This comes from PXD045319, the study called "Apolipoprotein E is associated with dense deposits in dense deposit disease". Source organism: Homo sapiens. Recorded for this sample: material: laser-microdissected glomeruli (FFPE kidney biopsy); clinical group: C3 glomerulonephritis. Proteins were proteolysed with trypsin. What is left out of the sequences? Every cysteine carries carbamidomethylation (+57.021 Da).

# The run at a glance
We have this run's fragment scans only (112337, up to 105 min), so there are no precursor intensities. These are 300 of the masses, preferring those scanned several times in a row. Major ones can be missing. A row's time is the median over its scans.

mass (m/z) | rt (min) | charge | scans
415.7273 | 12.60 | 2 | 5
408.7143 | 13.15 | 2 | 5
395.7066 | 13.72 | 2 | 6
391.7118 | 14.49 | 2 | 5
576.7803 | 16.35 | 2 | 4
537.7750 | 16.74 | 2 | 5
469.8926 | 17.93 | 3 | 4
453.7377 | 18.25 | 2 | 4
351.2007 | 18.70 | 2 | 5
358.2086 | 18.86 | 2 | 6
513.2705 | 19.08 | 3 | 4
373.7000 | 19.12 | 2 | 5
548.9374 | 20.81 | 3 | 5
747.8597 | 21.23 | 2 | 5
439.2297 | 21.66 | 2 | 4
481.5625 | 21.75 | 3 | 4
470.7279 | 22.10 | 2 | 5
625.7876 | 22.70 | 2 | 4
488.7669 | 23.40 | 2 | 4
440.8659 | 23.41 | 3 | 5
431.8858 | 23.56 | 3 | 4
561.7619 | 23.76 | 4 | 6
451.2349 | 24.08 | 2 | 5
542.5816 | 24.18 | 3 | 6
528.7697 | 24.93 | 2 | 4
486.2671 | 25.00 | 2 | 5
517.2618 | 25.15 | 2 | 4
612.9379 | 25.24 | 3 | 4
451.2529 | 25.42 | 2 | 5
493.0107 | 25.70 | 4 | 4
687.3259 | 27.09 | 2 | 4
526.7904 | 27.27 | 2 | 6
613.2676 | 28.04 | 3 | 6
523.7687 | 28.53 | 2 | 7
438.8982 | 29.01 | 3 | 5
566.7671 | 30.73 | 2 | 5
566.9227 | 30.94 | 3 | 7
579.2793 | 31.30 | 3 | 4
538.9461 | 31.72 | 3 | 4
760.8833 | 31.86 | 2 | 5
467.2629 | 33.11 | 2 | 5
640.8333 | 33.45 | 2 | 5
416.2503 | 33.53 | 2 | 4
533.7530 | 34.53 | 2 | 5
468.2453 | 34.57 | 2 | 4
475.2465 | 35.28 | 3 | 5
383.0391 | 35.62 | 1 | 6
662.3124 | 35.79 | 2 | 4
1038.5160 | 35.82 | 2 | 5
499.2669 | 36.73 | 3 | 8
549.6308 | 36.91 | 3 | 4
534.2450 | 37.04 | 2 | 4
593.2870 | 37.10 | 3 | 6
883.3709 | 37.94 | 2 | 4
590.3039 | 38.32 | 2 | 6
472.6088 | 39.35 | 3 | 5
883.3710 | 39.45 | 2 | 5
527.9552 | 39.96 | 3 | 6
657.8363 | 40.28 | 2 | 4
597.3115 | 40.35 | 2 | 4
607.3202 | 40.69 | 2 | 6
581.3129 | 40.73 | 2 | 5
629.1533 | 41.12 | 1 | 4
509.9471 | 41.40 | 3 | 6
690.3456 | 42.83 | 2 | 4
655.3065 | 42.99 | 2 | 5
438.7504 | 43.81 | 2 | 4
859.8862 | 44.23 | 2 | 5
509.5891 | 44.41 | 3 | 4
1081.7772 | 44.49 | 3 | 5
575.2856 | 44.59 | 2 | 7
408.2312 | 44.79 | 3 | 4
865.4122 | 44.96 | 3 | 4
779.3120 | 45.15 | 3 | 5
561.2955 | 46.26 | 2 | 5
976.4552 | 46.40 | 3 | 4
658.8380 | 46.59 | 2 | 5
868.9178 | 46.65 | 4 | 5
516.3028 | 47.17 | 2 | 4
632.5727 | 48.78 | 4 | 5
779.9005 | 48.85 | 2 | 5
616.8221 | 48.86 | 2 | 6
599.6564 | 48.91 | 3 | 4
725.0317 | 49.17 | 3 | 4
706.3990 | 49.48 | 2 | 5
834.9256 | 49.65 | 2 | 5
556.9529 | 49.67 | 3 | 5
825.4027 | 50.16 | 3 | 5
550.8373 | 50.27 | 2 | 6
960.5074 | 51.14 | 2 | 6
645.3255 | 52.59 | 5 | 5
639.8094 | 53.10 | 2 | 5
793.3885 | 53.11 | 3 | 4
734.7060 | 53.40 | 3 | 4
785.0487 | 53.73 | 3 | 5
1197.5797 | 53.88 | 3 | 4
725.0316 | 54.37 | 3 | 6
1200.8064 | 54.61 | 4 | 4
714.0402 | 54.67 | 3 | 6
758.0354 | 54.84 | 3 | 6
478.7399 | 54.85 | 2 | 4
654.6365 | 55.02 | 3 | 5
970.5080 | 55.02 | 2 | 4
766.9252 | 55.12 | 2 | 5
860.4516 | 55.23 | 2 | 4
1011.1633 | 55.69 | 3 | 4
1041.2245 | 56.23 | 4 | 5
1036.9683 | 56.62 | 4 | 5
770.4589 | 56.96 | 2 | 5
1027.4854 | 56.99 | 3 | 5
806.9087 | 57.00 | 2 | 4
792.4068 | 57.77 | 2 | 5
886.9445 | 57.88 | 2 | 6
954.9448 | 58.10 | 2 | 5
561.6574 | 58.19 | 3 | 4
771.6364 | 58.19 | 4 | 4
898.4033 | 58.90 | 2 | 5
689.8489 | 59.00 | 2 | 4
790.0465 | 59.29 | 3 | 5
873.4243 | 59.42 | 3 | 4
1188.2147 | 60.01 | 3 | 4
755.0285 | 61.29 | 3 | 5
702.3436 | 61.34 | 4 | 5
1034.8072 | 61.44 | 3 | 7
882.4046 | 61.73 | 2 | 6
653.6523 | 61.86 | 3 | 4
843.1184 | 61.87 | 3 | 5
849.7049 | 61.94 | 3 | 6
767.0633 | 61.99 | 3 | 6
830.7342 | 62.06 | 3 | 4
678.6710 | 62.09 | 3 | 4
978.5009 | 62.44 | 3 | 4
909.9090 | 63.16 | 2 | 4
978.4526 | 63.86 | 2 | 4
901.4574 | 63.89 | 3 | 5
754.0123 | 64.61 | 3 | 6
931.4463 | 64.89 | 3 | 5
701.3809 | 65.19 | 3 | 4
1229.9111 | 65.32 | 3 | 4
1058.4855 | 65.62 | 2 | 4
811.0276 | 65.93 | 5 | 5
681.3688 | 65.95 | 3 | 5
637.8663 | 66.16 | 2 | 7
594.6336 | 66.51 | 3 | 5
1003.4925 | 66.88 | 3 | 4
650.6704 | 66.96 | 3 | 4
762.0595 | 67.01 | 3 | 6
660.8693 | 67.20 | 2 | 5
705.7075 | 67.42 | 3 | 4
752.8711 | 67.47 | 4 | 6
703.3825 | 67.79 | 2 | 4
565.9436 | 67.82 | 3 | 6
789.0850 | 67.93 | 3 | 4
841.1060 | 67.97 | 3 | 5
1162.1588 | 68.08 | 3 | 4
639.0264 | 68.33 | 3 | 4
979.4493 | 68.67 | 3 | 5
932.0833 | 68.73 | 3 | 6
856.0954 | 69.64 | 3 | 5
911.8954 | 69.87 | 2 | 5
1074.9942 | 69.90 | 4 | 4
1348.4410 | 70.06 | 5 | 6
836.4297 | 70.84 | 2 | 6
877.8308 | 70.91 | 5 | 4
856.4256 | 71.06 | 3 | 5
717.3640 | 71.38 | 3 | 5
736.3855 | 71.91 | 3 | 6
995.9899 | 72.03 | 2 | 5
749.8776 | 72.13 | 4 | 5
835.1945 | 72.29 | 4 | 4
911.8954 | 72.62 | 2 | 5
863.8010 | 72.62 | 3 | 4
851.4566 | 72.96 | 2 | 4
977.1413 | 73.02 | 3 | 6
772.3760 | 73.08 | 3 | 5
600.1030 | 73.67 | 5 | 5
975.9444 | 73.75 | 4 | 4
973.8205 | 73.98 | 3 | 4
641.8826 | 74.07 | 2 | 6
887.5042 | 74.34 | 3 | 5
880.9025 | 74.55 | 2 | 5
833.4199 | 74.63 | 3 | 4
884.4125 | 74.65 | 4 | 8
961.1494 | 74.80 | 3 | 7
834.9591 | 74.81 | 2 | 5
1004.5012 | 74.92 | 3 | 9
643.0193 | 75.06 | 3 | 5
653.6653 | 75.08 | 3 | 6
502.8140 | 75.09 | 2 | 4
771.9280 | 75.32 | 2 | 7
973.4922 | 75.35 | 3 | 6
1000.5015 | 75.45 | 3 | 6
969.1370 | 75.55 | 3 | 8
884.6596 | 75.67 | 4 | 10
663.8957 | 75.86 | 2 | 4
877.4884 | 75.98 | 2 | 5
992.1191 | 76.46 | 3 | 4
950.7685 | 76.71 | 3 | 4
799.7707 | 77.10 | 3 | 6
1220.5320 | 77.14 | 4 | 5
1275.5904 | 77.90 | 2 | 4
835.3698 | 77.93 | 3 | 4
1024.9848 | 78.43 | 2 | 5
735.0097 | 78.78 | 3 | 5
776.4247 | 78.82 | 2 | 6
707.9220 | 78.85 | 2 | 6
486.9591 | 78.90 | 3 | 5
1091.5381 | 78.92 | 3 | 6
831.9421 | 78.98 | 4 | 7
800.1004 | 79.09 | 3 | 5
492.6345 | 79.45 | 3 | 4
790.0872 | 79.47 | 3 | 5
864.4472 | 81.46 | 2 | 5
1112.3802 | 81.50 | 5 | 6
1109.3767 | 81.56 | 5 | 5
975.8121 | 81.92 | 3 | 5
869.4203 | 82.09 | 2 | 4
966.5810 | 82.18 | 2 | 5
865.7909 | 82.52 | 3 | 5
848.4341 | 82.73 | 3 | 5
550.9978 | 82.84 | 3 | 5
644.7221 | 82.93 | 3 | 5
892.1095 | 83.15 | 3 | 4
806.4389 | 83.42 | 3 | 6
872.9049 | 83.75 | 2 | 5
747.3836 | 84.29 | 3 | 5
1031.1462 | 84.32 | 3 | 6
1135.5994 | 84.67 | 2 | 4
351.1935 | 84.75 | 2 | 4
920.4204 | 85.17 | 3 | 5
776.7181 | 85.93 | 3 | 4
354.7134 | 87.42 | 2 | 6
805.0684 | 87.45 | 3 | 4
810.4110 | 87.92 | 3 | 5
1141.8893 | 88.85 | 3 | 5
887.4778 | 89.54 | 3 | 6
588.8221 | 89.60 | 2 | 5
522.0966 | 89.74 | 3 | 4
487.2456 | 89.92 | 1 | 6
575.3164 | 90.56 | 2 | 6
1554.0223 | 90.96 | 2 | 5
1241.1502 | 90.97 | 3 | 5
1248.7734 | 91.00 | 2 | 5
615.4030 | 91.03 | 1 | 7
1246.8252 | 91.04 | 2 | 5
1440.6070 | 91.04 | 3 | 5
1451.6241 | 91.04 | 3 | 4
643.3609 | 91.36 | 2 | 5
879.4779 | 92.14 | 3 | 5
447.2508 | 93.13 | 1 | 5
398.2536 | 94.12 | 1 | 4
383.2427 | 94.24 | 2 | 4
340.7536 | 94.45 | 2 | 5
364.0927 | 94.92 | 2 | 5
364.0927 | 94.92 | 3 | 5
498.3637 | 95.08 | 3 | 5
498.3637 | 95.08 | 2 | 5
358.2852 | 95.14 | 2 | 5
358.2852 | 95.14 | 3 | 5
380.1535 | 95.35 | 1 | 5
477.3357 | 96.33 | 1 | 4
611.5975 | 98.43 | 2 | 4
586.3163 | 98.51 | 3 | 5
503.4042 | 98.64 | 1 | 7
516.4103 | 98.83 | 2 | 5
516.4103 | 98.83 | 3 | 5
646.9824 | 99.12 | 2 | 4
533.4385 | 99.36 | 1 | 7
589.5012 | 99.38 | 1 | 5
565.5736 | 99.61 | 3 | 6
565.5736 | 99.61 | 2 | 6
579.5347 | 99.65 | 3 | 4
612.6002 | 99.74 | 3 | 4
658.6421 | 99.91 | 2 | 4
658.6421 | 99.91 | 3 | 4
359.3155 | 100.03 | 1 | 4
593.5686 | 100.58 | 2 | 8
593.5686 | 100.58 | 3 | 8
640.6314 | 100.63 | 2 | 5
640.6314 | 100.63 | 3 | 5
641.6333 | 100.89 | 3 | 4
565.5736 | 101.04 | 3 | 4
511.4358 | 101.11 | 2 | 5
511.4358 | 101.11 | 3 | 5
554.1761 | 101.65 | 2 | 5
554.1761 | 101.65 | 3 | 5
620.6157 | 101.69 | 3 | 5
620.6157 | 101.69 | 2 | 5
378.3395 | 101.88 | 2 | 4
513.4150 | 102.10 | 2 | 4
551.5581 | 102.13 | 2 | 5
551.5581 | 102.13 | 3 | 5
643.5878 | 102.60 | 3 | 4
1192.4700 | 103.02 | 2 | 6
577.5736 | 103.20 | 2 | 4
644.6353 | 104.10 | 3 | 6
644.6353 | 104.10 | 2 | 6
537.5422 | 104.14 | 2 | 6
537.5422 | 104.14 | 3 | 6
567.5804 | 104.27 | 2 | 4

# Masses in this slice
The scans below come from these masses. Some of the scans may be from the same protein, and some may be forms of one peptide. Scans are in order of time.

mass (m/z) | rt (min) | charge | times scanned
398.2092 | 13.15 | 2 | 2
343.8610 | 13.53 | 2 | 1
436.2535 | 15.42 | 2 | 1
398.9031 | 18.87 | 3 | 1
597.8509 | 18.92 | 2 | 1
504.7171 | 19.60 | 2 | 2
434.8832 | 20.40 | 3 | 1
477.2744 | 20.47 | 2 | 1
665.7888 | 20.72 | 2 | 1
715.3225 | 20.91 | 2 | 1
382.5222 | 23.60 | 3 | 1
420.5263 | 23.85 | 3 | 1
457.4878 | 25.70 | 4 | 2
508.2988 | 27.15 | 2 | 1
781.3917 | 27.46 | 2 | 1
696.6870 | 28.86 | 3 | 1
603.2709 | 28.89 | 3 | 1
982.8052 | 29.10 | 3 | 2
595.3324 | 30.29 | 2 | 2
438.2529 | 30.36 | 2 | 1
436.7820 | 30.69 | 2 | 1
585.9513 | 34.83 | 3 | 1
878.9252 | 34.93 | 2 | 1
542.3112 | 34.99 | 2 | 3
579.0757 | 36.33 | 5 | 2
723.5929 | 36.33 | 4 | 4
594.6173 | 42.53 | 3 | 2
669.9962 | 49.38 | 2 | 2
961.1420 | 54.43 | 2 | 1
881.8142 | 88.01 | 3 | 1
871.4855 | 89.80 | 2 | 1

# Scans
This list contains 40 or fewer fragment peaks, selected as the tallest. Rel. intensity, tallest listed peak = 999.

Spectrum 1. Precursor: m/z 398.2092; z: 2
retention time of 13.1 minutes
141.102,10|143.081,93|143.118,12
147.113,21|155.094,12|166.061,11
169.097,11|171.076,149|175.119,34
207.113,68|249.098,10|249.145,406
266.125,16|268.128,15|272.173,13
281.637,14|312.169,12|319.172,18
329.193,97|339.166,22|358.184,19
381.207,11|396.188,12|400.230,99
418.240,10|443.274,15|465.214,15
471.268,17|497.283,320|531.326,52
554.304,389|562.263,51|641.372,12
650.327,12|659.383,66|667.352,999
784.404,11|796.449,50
Likeliest peptide: GSPGPAGPR [confident]
Ions assigned: int(PA-CO) 141.10 | int(PA) 169.10 | y_1 175.12 | y_5 2+ 249.15 | y_2 272.17 | y_3-NH3 312.17 | y_3 329.19 | int(SPGP) 339.17 | b_5 396.19 | y_4 400.23 | y_5 497.28 | y_6 554.30

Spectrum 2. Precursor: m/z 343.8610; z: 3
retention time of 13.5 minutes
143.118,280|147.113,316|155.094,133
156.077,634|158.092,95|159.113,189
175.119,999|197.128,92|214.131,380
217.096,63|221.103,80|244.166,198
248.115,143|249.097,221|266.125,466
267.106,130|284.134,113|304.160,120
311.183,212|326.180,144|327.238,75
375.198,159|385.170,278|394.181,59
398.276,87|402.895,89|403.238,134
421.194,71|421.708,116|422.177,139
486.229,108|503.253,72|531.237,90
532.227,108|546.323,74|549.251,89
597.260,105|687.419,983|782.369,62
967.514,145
Likeliest peptide: AK[Methyl]LAEQAER [probable]
Ions assigned: y_1-NH3 158.09 | y_1 175.12 | b_2-NH3 197.13 | y_2 304.16 | b_3 327.24 | y_3 375.20 | b_4 398.28 | y_4-NH3 486.23 | y_4 503.25

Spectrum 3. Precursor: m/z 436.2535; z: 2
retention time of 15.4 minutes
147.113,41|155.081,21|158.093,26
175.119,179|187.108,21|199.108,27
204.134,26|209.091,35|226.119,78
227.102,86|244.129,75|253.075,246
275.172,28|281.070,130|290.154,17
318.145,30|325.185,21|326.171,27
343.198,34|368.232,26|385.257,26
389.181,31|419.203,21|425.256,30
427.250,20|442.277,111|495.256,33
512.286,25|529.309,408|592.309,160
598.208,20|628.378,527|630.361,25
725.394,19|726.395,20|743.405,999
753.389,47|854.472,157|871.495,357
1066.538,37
Likeliest peptide: KDVSGPLR [confident]
Ions assigned: int(GP) 155.08 | y_1-NH3 158.09 | y_1 175.12 | int(VS) 187.11 | b_2-H2O 226.12 | b_2-NH3 227.10 | b_2 244.13 | b_3-H2O 325.19 | b_3-NH3 326.17 | b_3 343.20 | y_3-NH3 368.23 | y_3 385.26 | y_4-NH3 425.26 | parent-H2O 2+ 427.25 | y_4 442.28 | y_5-NH3 512.29 | y_5 529.31 | y_6 628.38 | y_7-H2O 725.39 | y_7 743.41 | parent 871.50

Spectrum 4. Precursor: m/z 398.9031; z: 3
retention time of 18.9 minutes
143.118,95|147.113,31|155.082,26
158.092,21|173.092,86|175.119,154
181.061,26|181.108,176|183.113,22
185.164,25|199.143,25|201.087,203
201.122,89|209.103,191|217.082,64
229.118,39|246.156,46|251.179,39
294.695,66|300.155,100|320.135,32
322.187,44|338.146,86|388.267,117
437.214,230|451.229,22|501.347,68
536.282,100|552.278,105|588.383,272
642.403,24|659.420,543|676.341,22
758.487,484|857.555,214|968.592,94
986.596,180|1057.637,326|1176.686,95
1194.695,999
Likeliest peptide: HAEVVASIK[Methyl]AR [probable]
Ions assigned: y_1-NH3 158.09 | int(AE-CO) 173.09 | y_1 175.12 | a_2 181.11 | int(SI-H2O) 183.11 | int(VV) 199.14 | int(AE) 201.09 | int(SI) 201.12 | b_2 209.10 | int(EV) 229.12 | y_2 246.16 | y_4 2+ 251.18 | y_5 2+ 294.70 | int(AEV) 300.16 | b_3-H2O 320.14 | b_3 338.15 | y_3 388.27 | b_4 437.21 | y_4 501.35 | b_5 536.28 | y_5 588.38 | y_6 659.42 | b_7-H2O 676.34 | y_7 758.49 | y_8 857.56 | y_9-H2O 968.59 | y_9 986.60 | y_10 1057.64 | parent 1194.70

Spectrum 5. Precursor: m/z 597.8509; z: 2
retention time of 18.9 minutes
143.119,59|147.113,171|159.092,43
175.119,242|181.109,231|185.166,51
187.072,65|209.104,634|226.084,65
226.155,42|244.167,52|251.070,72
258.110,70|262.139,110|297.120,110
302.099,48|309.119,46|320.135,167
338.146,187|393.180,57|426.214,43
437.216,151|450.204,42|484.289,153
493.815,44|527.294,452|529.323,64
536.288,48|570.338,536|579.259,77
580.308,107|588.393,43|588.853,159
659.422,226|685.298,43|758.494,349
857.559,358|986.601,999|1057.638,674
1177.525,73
The same neutral mass as scan 4, in a different charge state and at about the same time. Shared peaks include that scan's b_4, b_5, y_1, y_6, y_7, y_8, y_9 and y_10.
Likeliest peptide: HAEVVASIK[Methyl]AR [probable]
Ions assigned: y_1 175.12 | a_2 181.11 | b_2 209.10 | b_3-H2O 320.14 | b_3 338.15 | b_4 437.22 | y_10 2+ 529.32 | b_5 536.29 | parent-H2O 2+ 588.85 | y_6 659.42 | y_7 758.49 | y_8 857.56 | y_9 986.60 | y_10 1057.64

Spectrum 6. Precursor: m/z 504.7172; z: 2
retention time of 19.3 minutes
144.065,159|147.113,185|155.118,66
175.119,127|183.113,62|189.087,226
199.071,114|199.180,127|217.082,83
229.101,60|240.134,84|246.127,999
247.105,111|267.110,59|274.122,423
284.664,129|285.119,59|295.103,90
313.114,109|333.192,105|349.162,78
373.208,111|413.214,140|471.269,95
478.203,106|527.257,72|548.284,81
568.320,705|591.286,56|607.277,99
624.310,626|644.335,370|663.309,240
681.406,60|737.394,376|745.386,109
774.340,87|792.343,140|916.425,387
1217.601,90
Likeliest peptide: DTEDGSAWK [confident]
Ions assigned: y_1 147.11 | a_2 189.09 | b_2-H2O 199.07 | b_2 217.08 | y_2 333.19 | y_5 548.28 | y_6 663.31 | y_7-H2O 774.34

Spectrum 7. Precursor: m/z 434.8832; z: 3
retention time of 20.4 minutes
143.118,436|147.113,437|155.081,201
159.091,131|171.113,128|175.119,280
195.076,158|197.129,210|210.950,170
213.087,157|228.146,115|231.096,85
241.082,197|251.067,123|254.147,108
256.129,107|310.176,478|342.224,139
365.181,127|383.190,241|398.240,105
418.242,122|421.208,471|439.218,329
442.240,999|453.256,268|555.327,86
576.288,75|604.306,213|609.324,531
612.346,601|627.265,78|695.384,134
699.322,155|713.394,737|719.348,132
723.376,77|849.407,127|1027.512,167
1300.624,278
Likeliest peptide: RAPQMDWN[Deamidated]RK [possible]; or RAPQMDWNR[Deamidated]K [unlikely]
Ions assigned for the leading candidate: y_1 147.11 | immonium W 159.09 | b_2 228.15 | y_3 418.24 | b_4 453.26 | b_6 699.32 | y_5 719.35

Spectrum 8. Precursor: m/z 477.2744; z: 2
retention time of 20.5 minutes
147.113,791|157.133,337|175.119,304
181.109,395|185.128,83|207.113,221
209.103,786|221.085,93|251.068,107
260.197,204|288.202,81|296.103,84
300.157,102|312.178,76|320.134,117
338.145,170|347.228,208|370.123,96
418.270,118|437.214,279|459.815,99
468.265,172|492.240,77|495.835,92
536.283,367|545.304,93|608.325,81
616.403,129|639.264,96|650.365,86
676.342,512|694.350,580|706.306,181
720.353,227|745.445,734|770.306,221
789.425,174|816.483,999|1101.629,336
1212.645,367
Compared with scan 5, this peptide measures about 241.15 Da lighter. Shared peaks include scan 5's b_2, b_3, b_4 and b_5. Shifted by that mass: that scan's y_6 to 418.27 (y_4 here), y_8 to 616.40 (y_6 here), y_9 to 745.45 (y_7 here), y_10 to 816.48 (y_8 here).
Likeliest peptide: HAEVVASIK [confident]
Ions assigned: y_1 147.11 | a_2 181.11 | b_2 209.10 | y_2 260.20 | int(AEV) 300.16 | b_3-H2O 320.13 | b_3 338.15 | y_3 347.23 | y_4 418.27 | b_4 437.21 | parent-H2O 2+ 468.27 | b_5 536.28 | y_6 616.40 | b_7-H2O 676.34 | b_7 694.35 | y_7 745.45 | b_8-H2O 789.43 | y_8 816.48

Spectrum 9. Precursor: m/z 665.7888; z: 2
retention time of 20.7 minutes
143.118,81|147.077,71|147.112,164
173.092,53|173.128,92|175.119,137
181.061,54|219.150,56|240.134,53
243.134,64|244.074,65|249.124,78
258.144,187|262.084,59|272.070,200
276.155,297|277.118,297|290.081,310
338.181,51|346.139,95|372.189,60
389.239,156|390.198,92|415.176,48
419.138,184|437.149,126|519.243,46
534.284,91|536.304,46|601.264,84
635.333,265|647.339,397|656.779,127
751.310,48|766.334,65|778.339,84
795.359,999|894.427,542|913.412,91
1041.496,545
Likeliest peptide: ECFVCTACRK [confident]
Ions assigned: y_1 147.11 | int(TA) 173.09 | a_2 262.08 | b_2-H2O 272.07 | b_2 290.08 | b_3-H2O 419.14 | b_3 437.15 | y_4 534.28 | y_9 2+ 601.26 | y_5 635.33 | parent-H2O 2+ 656.78 | y_6-NH3 778.34 | y_6 795.36 | y_7 894.43 | y_8 1041.50

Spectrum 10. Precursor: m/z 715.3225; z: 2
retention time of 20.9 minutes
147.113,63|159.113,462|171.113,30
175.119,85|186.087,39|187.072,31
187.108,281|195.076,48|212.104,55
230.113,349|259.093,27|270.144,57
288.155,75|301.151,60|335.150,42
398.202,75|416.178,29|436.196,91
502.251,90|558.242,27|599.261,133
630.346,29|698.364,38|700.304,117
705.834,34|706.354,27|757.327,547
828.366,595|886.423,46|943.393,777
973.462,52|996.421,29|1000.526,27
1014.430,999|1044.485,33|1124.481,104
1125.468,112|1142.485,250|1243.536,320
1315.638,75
Likeliest peptide: SVTQADAGTYTCR [confident]
Ions assigned: a_2 159.11 | y_1 175.12 | int(AD) 187.07 | b_2 187.11 | int(TQ-H2O) 212.10 | int(TQ) 230.11 | b_3-H2O 270.14 | b_3 288.16 | int(TQA) 301.15 | y_2 335.15 | b_4-H2O 398.20 | int(TQAD) 416.18 | y_3 436.20 | y_4 599.26 | y_5 700.30 | y_6 757.33 | y_7 828.37 | y_8 943.39 | y_9-H2O 996.42 | y_9 1014.43 | y_10-H2O 1124.48 | y_10-NH3 1125.47 | y_10 1142.49 | y_11 1243.54

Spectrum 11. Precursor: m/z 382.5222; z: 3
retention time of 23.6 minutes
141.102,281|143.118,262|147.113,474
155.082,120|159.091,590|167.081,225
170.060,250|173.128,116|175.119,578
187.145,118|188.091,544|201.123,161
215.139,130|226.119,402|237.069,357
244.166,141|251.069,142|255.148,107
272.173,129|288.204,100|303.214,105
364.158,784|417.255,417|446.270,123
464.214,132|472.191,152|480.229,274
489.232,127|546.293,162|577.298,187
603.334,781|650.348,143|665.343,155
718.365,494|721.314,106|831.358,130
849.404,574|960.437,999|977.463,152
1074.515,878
Likeliest peptide: APQMDWNRK [confident]
Ions assigned: a_2 141.10 | y_1 147.11 | immonium W 159.09 | int(PQ) 226.12 | y_2 303.21 | y_3 417.26 | y_7-H2O 2+ 480.23 | y_7 2+ 489.23 | y_4 603.33 | y_5 718.37 | y_6 849.40 | y_7-NH3 960.44 | y_7 977.46 | y_8 1074.52

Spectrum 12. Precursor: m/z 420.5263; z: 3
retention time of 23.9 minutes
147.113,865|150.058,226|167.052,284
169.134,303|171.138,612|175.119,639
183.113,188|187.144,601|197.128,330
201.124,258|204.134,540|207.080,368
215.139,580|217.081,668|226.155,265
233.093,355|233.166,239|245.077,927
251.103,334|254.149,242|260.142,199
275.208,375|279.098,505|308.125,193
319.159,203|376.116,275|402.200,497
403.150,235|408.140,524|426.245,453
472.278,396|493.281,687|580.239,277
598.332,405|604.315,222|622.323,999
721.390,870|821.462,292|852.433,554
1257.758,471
Likeliest peptide: YDEMVESMKK [confident]
Ions assigned: y_1 147.11 | a_2 251.10 | y_2 275.21 | b_2 279.10 | int(DEM) 376.12 | b_3 408.14 | y_4 493.28 | y_5-H2O 604.32 | y_5 622.32 | y_6 721.39 | y_7 852.43

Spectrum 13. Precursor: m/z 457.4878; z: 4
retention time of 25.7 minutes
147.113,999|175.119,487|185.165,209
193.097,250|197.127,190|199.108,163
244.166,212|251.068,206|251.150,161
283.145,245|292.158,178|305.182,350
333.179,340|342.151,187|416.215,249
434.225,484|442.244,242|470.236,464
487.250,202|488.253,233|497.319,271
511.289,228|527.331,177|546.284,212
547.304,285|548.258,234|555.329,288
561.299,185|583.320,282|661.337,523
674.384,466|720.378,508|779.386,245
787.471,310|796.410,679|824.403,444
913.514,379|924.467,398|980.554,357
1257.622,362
Likeliest peptide: LVRGEQGYGFHLHGEK [confident]
Ions assigned: y_1 147.11 | a_2 185.17 | y_3 333.18 | y_7 2+ 434.23 | int(VRGE) 442.24 | y_4 470.24 | a_5 527.33 | b_5 555.33 | y_5 583.32 | y_6 720.38 | y_8 924.47
Apparently also in the isolation window: LNRYNYIEGTK, 3+, precursor 457.57. Ions: y_3 305.18 | b_5 661.34 | b_6 824.40 | y_10 1257.62

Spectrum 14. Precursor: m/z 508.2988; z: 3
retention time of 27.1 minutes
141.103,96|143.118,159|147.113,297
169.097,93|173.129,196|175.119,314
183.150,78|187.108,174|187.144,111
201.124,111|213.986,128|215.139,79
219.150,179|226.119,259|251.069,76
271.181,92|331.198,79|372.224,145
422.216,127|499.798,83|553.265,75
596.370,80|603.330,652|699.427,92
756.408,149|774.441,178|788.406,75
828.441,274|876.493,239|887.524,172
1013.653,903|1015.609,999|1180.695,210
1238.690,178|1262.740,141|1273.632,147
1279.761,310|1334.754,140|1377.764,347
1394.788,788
Compared with scan 3, the neutral mass is about 651.38 Da heavier. Shared peaks include that scan's y_1. Shifted by that mass: scan 3's y_5 to 1180.70 (y_10 here), y_6 to 1279.76 (y_11 here), y_7 to 1394.79 (y_12 here).
Likeliest peptide: KDVSGPLRELRPR [probable]
Ions assigned: y_1 175.12 | b_2-H2O 226.12 | y_4 2+ 271.18 | y_10 1180.70 | y_11-NH3 1262.74 | y_11 1279.76 | y_12-NH3 1377.76 | y_12 1394.79

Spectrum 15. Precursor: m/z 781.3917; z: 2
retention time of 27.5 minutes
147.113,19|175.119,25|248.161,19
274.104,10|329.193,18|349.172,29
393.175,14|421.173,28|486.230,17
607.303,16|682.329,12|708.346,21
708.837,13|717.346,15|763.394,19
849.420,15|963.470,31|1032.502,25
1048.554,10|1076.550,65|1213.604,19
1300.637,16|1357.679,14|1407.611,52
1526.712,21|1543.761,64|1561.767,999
Likeliest peptide: unknown

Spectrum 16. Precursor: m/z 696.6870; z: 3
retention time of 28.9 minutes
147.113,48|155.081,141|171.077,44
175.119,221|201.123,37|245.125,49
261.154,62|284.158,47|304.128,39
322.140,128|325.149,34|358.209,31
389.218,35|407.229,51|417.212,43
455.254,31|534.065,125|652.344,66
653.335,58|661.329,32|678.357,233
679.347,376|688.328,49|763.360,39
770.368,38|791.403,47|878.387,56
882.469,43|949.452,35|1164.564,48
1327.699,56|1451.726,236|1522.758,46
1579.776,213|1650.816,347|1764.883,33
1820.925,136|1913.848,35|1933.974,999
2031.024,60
Likeliest peptide: GPP[Oxidation]GLAGAP[Oxidation]GLRGGAGP[Oxidation]P[Oxidation]GPEGGK [unlikely]; or GPP[Oxidation]GLAGAP[Oxidation]GLRGGAGPP[Oxidation]GP[Oxidation]EGGK [unlikely]
Ions assigned for the leading candidate: y_1 147.11 | b_2 155.08 | int(P[Oxidation]G) 171.08 | y_3 261.15 | int(P[Oxidation]GL) 284.16 | b_4 325.15 | y_15-NH3 2+ 661.33 | y_8 770.37 | y_16 1451.73 | y_17 1522.76 | y_18 1579.78 | y_19 1650.82 | y_21 1820.93 | y_22 1933.97 | y_23 2031.02

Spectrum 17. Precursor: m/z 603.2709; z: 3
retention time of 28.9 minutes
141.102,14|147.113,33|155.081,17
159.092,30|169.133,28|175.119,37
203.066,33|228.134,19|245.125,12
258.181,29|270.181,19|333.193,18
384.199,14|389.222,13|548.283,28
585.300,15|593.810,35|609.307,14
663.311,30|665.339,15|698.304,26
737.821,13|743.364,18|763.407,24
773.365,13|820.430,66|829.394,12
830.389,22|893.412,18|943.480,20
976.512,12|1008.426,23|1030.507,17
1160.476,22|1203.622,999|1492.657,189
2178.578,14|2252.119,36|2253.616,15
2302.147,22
Compared with scan 6, this peptide measures about 799.37 Da heavier. Recurring here: scan 6's y_1, y_2, y_5 and y_6.
Likeliest peptide: SDLPGSDKDTEDGSAWK [confident]
Ions assigned: y_1 147.11 | immonium W 159.09 | b_2 203.07 | y_2 333.19 | y_5 548.28 | y_6 663.31 | y_13 2+ 698.30 | y_14-H2O 2+ 737.82 | y_9 1008.43 | y_14 1492.66

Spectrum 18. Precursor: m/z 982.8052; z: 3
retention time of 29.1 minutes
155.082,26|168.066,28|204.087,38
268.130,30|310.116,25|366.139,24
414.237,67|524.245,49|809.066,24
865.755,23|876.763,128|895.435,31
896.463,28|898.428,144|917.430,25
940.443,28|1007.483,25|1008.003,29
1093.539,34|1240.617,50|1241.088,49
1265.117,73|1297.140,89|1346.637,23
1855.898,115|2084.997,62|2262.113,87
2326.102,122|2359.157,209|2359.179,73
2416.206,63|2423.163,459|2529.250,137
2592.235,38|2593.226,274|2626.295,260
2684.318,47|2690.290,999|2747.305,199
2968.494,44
Likeliest peptide: GAAGPP[Oxidation]GPP[Oxidation]GAAGTP[Oxidation]GLQGM[Oxidation]P[Oxidation]GERGGLGSP[Oxidation]GPK [unlikely]
Ions assigned: int(GP) 155.08 | int(GPP[Oxidation]) 268.13 | y_4 414.24 | b_7 524.25 | y_21 2+ 1007.48 | y_13 1240.62 | y_19 1855.90 | y_22 2085.00 | y_25-CH4SO 2262.11 | y_25 2326.10 | y_26-CH4SO 2359.16 | y_26 2423.16 | y_28 2593.23 | y_29-CH4SO 2626.30 | y_29 2690.29 | y_30 2747.31

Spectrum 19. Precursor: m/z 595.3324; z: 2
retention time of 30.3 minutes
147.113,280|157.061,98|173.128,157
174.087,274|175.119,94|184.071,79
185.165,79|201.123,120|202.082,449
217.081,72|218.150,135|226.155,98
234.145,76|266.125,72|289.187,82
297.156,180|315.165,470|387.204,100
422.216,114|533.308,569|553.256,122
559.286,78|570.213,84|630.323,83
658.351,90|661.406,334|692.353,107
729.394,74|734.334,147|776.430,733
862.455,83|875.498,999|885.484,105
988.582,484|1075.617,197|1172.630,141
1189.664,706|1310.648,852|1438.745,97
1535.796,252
Likeliest peptide: NSLVDKPFAAK [confident]
Ions assigned: y_1 147.11 | a_2 174.09 | b_2-H2O 184.07 | y_2-NH3 201.12 | b_2 202.08 | y_2 218.15 | int(KP) 226.16 | y_3 289.19 | b_3-H2O 297.16 | b_3 315.17 | int(PFAA) 387.20 | y_5 533.31 | y_6 661.41 | y_7 776.43 | y_8 875.50 | y_9 988.58 | y_10 1075.62 | parent 1189.66
Apparently also in the isolation window: FTPKPYTSSARPFER, 3+, precursor 595.31. Ions: y_1 175.12 | y_7 862.46 | y_11 1310.65 | y_12 1438.75 | y_13 1535.80

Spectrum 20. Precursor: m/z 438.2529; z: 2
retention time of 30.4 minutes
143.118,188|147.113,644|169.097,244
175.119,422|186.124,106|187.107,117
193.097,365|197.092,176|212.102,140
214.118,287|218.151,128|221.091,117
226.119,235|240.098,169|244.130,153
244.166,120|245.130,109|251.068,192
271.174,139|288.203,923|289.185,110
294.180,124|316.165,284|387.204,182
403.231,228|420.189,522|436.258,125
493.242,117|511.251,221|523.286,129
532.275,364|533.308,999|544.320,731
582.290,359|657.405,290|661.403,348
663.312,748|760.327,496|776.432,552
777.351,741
Against scan 19, the neutral mass is about 314.16 Da lighter. Shared peaks include that scan's y_1, y_2, y_3, y_5, y_6 and y_7.
Likeliest peptide: VDKPFAAK [confident]
Ions assigned: y_1 147.11 | a_2 187.11 | b_2-H2O 197.09 | y_2 218.15 | y_3 289.19 | int(PFA) 316.17 | int(PFAA) 387.20 | y_4 436.26 | y_5 533.31 | y_6 661.40 | y_7 776.43

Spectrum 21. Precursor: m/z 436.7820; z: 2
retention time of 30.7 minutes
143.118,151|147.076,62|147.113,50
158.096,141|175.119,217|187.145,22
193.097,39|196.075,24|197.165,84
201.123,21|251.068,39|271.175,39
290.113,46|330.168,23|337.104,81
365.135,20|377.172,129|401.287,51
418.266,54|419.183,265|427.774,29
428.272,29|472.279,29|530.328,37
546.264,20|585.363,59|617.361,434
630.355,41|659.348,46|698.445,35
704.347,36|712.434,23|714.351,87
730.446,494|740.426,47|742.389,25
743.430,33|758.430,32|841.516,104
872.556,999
Likeliest peptide: TLKEILR [probable]
Ions assigned: y_1 175.12 | a_2 187.15 | y_2-NH3 271.18 | y_3 401.29 | parent-H2O 2+ 427.77 | parent-NH3 2+ 428.27 | b_4 472.28 | y_4 530.33 | b_5 585.36 | b_6 698.45 | parent 872.56

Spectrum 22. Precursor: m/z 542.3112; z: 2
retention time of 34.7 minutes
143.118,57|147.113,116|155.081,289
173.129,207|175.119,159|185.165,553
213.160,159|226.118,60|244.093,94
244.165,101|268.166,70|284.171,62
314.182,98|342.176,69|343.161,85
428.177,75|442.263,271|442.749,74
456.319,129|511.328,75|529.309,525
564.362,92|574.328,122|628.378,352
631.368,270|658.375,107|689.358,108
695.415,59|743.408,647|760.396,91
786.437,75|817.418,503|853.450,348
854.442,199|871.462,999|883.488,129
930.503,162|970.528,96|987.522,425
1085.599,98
Likeliest peptide: LVQDVSGPLR [confident]
Ions assigned: int(GP) 155.08 | y_1 175.12 | a_2 185.17 | b_2 213.16 | int(QD) 244.09 | int(GPL) 268.17 | int(VQD) 343.16 | y_5 529.31 | y_6 628.38 | y_7 743.41 | y_8-H2O 853.45 | y_8-NH3 854.44 | y_8 871.46 | y_9 970.53

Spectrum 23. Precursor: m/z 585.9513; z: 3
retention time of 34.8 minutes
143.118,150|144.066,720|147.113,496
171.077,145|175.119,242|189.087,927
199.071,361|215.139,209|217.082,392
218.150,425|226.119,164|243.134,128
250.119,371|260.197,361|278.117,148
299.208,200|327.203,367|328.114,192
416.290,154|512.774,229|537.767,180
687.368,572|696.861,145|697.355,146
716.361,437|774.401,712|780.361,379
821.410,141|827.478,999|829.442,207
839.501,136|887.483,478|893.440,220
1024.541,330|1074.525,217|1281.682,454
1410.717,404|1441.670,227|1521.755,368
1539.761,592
Likeliest peptide: DTEESGLHLSPTAAEAK [confident]
Ions assigned: y_1 147.11 | a_2 189.09 | b_2-H2O 199.07 | b_2 217.08 | y_2 218.15 | b_3-H2O 328.11 | y_10 2+ 512.77 | y_7 687.37 | y_14-H2O 2+ 696.86 | y_14-NH3 2+ 697.36 | y_8 774.40 | y_9 887.48 | y_10 1024.54 | y_13 1281.68 | y_14 1410.72 | y_15-H2O 1521.76 | y_15 1539.76

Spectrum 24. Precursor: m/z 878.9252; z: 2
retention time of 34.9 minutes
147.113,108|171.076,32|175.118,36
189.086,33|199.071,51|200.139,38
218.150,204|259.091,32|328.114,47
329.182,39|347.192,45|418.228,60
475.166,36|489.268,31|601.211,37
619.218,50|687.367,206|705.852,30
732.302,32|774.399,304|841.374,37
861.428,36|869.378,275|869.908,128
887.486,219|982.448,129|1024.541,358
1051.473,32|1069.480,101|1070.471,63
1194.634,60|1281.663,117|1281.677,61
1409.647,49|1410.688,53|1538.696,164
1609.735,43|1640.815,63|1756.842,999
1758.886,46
Likeliest peptide: DTEESGLHLSPTAAEAK isolated at M+1 [confident]
Ions assigned: y_1 147.11 | a_2 189.09 | b_2-H2O 199.07 | y_2-H2O 200.14 | y_2 218.15 | int(EE) 259.09 | b_3-H2O 328.11 | y_3-H2O 329.18 | y_3 347.19 | y_4 418.23 | b_4 475.17 | y_5 489.27 | b_6-H2O 601.21 | b_6 619.22 | y_7 687.37 | b_7 732.30 | y_8 774.40 | parent-NH3 2+ 869.91 | y_9 887.49 | b_9 982.45 | y_10 1024.54 | b_10-H2O 1051.47 | b_10 1069.48 | y_12 1194.63 | y_13 1281.68 | b_14 1409.65 | b_15 1538.70 | b_16 1609.74 | y_16 1640.82

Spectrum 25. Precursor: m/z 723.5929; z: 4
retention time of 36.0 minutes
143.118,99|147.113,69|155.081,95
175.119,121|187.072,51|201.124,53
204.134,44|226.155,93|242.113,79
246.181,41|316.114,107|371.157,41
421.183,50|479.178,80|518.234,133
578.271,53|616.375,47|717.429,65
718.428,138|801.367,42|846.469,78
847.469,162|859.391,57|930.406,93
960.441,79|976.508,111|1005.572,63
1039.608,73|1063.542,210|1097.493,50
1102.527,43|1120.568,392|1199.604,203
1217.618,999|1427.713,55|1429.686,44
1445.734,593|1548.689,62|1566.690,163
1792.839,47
Likeliest peptide: GLPPAHDPWEPKPDWAHTGSHSSEAGK [probable]
Ions assigned: a_2 143.12 | y_1 147.11 | y_2 204.13 | y_6 578.27 | y_9 859.39 | y_10 960.44 | y_11 1097.49 | y_20 2+ 1102.53 | y_15-H2O 1548.69 | y_15 1566.69

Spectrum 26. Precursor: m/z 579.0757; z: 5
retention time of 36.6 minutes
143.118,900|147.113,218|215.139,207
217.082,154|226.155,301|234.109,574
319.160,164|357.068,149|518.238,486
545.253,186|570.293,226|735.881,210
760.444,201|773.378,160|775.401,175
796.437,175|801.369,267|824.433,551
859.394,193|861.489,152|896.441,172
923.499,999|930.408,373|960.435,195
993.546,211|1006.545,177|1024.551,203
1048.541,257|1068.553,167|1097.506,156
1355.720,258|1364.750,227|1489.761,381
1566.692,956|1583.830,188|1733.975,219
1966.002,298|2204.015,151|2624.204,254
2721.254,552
The same neutral mass as scan 25, in a different charge state. Recurring here: scan 25's y_1, y_9, y_10, y_11 and y_15.
Likeliest peptide: GLPPAHDPWEPKPDWAHTGSHSSEAGK [probable]
Ions assigned: a_2 143.12 | y_1 147.11 | int(PPAHD) 518.24 | y_9 859.39 | y_17 2+ 896.44 | y_10 960.44 | y_11 1097.51 | y_15 1566.69 | y_20 2204.02 | y_24 2624.20 | y_25 2721.25

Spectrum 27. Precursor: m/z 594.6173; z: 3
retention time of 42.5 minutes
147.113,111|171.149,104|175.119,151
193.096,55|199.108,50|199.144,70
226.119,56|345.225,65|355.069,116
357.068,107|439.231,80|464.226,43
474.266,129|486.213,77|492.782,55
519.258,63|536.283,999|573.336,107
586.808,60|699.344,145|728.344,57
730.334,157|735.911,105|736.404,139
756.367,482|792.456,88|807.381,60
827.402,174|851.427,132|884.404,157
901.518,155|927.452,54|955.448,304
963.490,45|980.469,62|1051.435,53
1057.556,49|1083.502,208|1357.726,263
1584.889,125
Likeliest peptide: FNSHPFPGAAGYPTYR [confident]
Ions assigned: y_1 175.12 | int(PT) 199.11 | int(PGA) 226.12 | y_3 439.23 | b_4 486.21 | y_4-NH3 519.26 | y_4 536.28 | y_5 699.34 | b_6 730.33 | y_6 756.37 | y_7 827.40 | b_8 884.40 | a_9 927.45 | b_9 955.45 | b_11 1083.50

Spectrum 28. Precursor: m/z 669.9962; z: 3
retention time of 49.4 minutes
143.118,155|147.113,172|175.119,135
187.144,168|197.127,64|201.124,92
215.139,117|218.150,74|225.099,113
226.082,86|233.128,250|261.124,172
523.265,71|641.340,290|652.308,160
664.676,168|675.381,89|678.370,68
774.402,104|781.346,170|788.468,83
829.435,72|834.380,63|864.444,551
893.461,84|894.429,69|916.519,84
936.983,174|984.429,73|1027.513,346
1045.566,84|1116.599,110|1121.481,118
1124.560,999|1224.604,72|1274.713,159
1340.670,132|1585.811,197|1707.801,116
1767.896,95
Likeliest peptide: QD[Dehydrated]PFQESGLHLSPTAAEAK [unlikely]; or QDPFQE[Dehydrated]SGLHLSPTAAEAK [unlikely]
Ions assigned for the leading candidate: y_1 147.11 | y_2-NH3 201.12 | y_2 218.15 | b_2 226.08 | y_13 2+ 641.34 | b_12-H2O 2+ 652.31 | y_8 774.40 | b_9 984.43 | b_10 1121.48

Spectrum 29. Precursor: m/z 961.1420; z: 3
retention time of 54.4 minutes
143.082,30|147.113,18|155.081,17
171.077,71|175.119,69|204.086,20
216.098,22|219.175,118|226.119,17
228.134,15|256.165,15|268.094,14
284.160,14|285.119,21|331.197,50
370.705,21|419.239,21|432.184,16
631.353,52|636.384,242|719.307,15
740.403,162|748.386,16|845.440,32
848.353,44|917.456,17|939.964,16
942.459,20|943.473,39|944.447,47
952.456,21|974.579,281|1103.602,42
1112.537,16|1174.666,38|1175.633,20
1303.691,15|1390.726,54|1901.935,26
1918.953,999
Likeliest peptide: none found

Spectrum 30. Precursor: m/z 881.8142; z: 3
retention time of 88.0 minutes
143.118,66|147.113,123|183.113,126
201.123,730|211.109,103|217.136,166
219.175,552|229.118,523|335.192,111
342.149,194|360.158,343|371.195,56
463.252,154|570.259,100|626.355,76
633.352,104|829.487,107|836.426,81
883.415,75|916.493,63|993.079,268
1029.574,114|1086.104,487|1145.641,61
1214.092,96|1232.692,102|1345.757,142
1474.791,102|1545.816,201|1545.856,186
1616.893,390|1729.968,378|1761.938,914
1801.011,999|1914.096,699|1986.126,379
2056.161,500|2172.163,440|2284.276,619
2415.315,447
Likeliest peptide: EVMLDAALALAAEISSK[Methyl]SPVAVQSTK [probable]
Ions assigned: y_1 147.11 | a_2 201.12 | b_2-H2O 211.11 | b_2 229.12 | y_3 335.19 | b_3-H2O 342.15 | b_3 360.16 | int(LDAA) 371.20 | y_4 463.25 | b_5-H2O 570.26 | y_6 633.35 | y_8 829.49 | y_9 916.49 | y_20 2+ 993.08 | y_22 2+ 1086.10 | y_11 1145.64 | y_12 1232.69 | y_13 1345.76 | y_14 1474.79 | y_15 1545.86 | y_16 1616.89 | y_17 1729.97 | y_18 1801.01 | y_19 1914.10 | y_21 2056.16 | y_23 2284.28 | y_24 2415.32

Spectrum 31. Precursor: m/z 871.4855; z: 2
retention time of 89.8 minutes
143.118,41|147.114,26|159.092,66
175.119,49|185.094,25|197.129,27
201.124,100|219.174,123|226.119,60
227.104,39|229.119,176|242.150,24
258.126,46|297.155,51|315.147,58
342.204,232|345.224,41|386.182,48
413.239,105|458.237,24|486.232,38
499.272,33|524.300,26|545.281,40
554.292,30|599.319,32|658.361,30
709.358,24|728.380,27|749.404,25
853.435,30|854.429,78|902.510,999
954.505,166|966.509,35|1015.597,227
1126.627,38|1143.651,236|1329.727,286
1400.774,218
Likeliest peptide: DLIAWQIPFLAEGIR [confident]
Ions assigned: immonium W 159.09 | y_1 175.12 | a_2 201.12 | b_2 229.12 | int(QI) 242.15 | int(AW) 258.13 | int(WQ) 315.15 | b_3 342.20 | y_3 345.22 | int(AWQ) 386.18 | b_4 413.24 | b_5 599.32 | y_8 902.51 | y_9 1015.60 | y_10-NH3 1126.63 | y_10 1143.65 | y_11 1329.73 | y_12 1400.77

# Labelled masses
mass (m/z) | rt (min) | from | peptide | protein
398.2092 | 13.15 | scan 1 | GSPGPAGPR | COL3A1
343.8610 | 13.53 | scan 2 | AK[Methyl]LAEQAER | YWHAE (or a close relative)
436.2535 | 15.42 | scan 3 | KDVSGPLR | NHERF2
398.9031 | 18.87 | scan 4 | HAEVVASIK[Methyl]AR | NHERF2
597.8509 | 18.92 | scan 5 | HAEVVASIK[Methyl]AR | NHERF2
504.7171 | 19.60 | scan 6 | DTEDGSAWK | NHERF2
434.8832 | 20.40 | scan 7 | RAPQMDWN[Deamidated]RK (uncertain) | NHERF2, if the peptide is right
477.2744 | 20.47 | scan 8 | HAEVVASIK | NHERF2
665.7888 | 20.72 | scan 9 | ECFVCTACRK | FHL2
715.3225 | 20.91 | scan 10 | SVTQADAGTYTCR | KIRREL1
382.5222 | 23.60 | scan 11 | APQMDWNRK | NHERF2
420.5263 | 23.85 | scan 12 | YDEMVESMKK | YWHAE
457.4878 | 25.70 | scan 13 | LVRGEQGYGFHLHGEK | NHERF2
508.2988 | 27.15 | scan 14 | KDVSGPLRELRPR | NHERF2
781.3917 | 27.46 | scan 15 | no label | -
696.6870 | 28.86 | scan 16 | GPP[Oxidation]GLAGAP[Oxidation]GLRGGAGP[Oxidation]P[Oxidation]GPEGGK (only a guess) | COL3A1, if the peptide is right
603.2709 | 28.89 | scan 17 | SDLPGSDKDTEDGSAWK | NHERF2
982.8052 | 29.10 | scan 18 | GAAGPP[Oxidation]GPP[Oxidation]GAAGTP[Oxidation]GLQGM[Oxidation]P[Oxidation]GERGGLGSP[Oxidation]GPK (only a guess) | COL3A1, if the peptide is right
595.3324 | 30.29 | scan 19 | NSLVDKPFAAK | FHL2
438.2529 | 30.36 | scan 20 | VDKPFAAK | FHL2
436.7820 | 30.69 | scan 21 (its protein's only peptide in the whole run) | TLKEILR | APOBEC3D (or a close relative) (rests on one peptide)
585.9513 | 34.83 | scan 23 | DTEESGLHLSPTAAEAK | a variant or close relative of NHERF2
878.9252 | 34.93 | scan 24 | DTEESGLHLSPTAAEAK isolated at M+1 | a variant or close relative of NHERF2
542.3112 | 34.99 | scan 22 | LVQDVSGPLR | a variant or close relative of NHERF2
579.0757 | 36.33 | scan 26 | GLPPAHDPWEPKPDWAHTGSHSSEAGK | NHERF2
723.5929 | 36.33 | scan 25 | GLPPAHDPWEPKPDWAHTGSHSSEAGK | NHERF2
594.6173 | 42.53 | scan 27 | FNSHPFPGAAGYPTYR | KIRREL1
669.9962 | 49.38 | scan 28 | QD[Dehydrated]PFQESGLHLSPTAAEAK (only a guess) | NHERF2, if the peptide is right
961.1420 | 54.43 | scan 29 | no label | -
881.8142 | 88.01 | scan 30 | EVMLDAALALAAEISSK[Methyl]SPVAVQSTK | ECH1
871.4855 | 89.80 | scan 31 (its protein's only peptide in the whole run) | DLIAWQIPFLAEGIR | DOCK1 (rests on one peptide)

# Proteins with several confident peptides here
- Scans 2 and 12: 2 peptides of 14-3-3 protein epsilon (YWHAE, P62258). These scans cover residues 11-29 of its 255 residues. 1 of the peptides could also come from a close relative.
- Scans 3, 4, 5, 6, 8, 11, 13, 14, 17, 22, 23, 24, 25 and 26: 11 peptides of Na(+)/H(+) exchange regulatory cofactor NHE-RF2 (NHERF2, Q15599) or of its close relatives. Scans 7 and 28 may belong here too.
- Scans 9, 19 and 20: 3 peptides of Four and a half LIM domains protein 2 (FHL2, Q14192). These scans cover residues 73-83 and 184-193 of its 279 residues.
- Scans 10 and 27: 2 peptides of Kin of IRRE-like protein 1 (KIRREL1, Q96J84). These scans cover residues 360-372 and 690-705 of its 757 residues.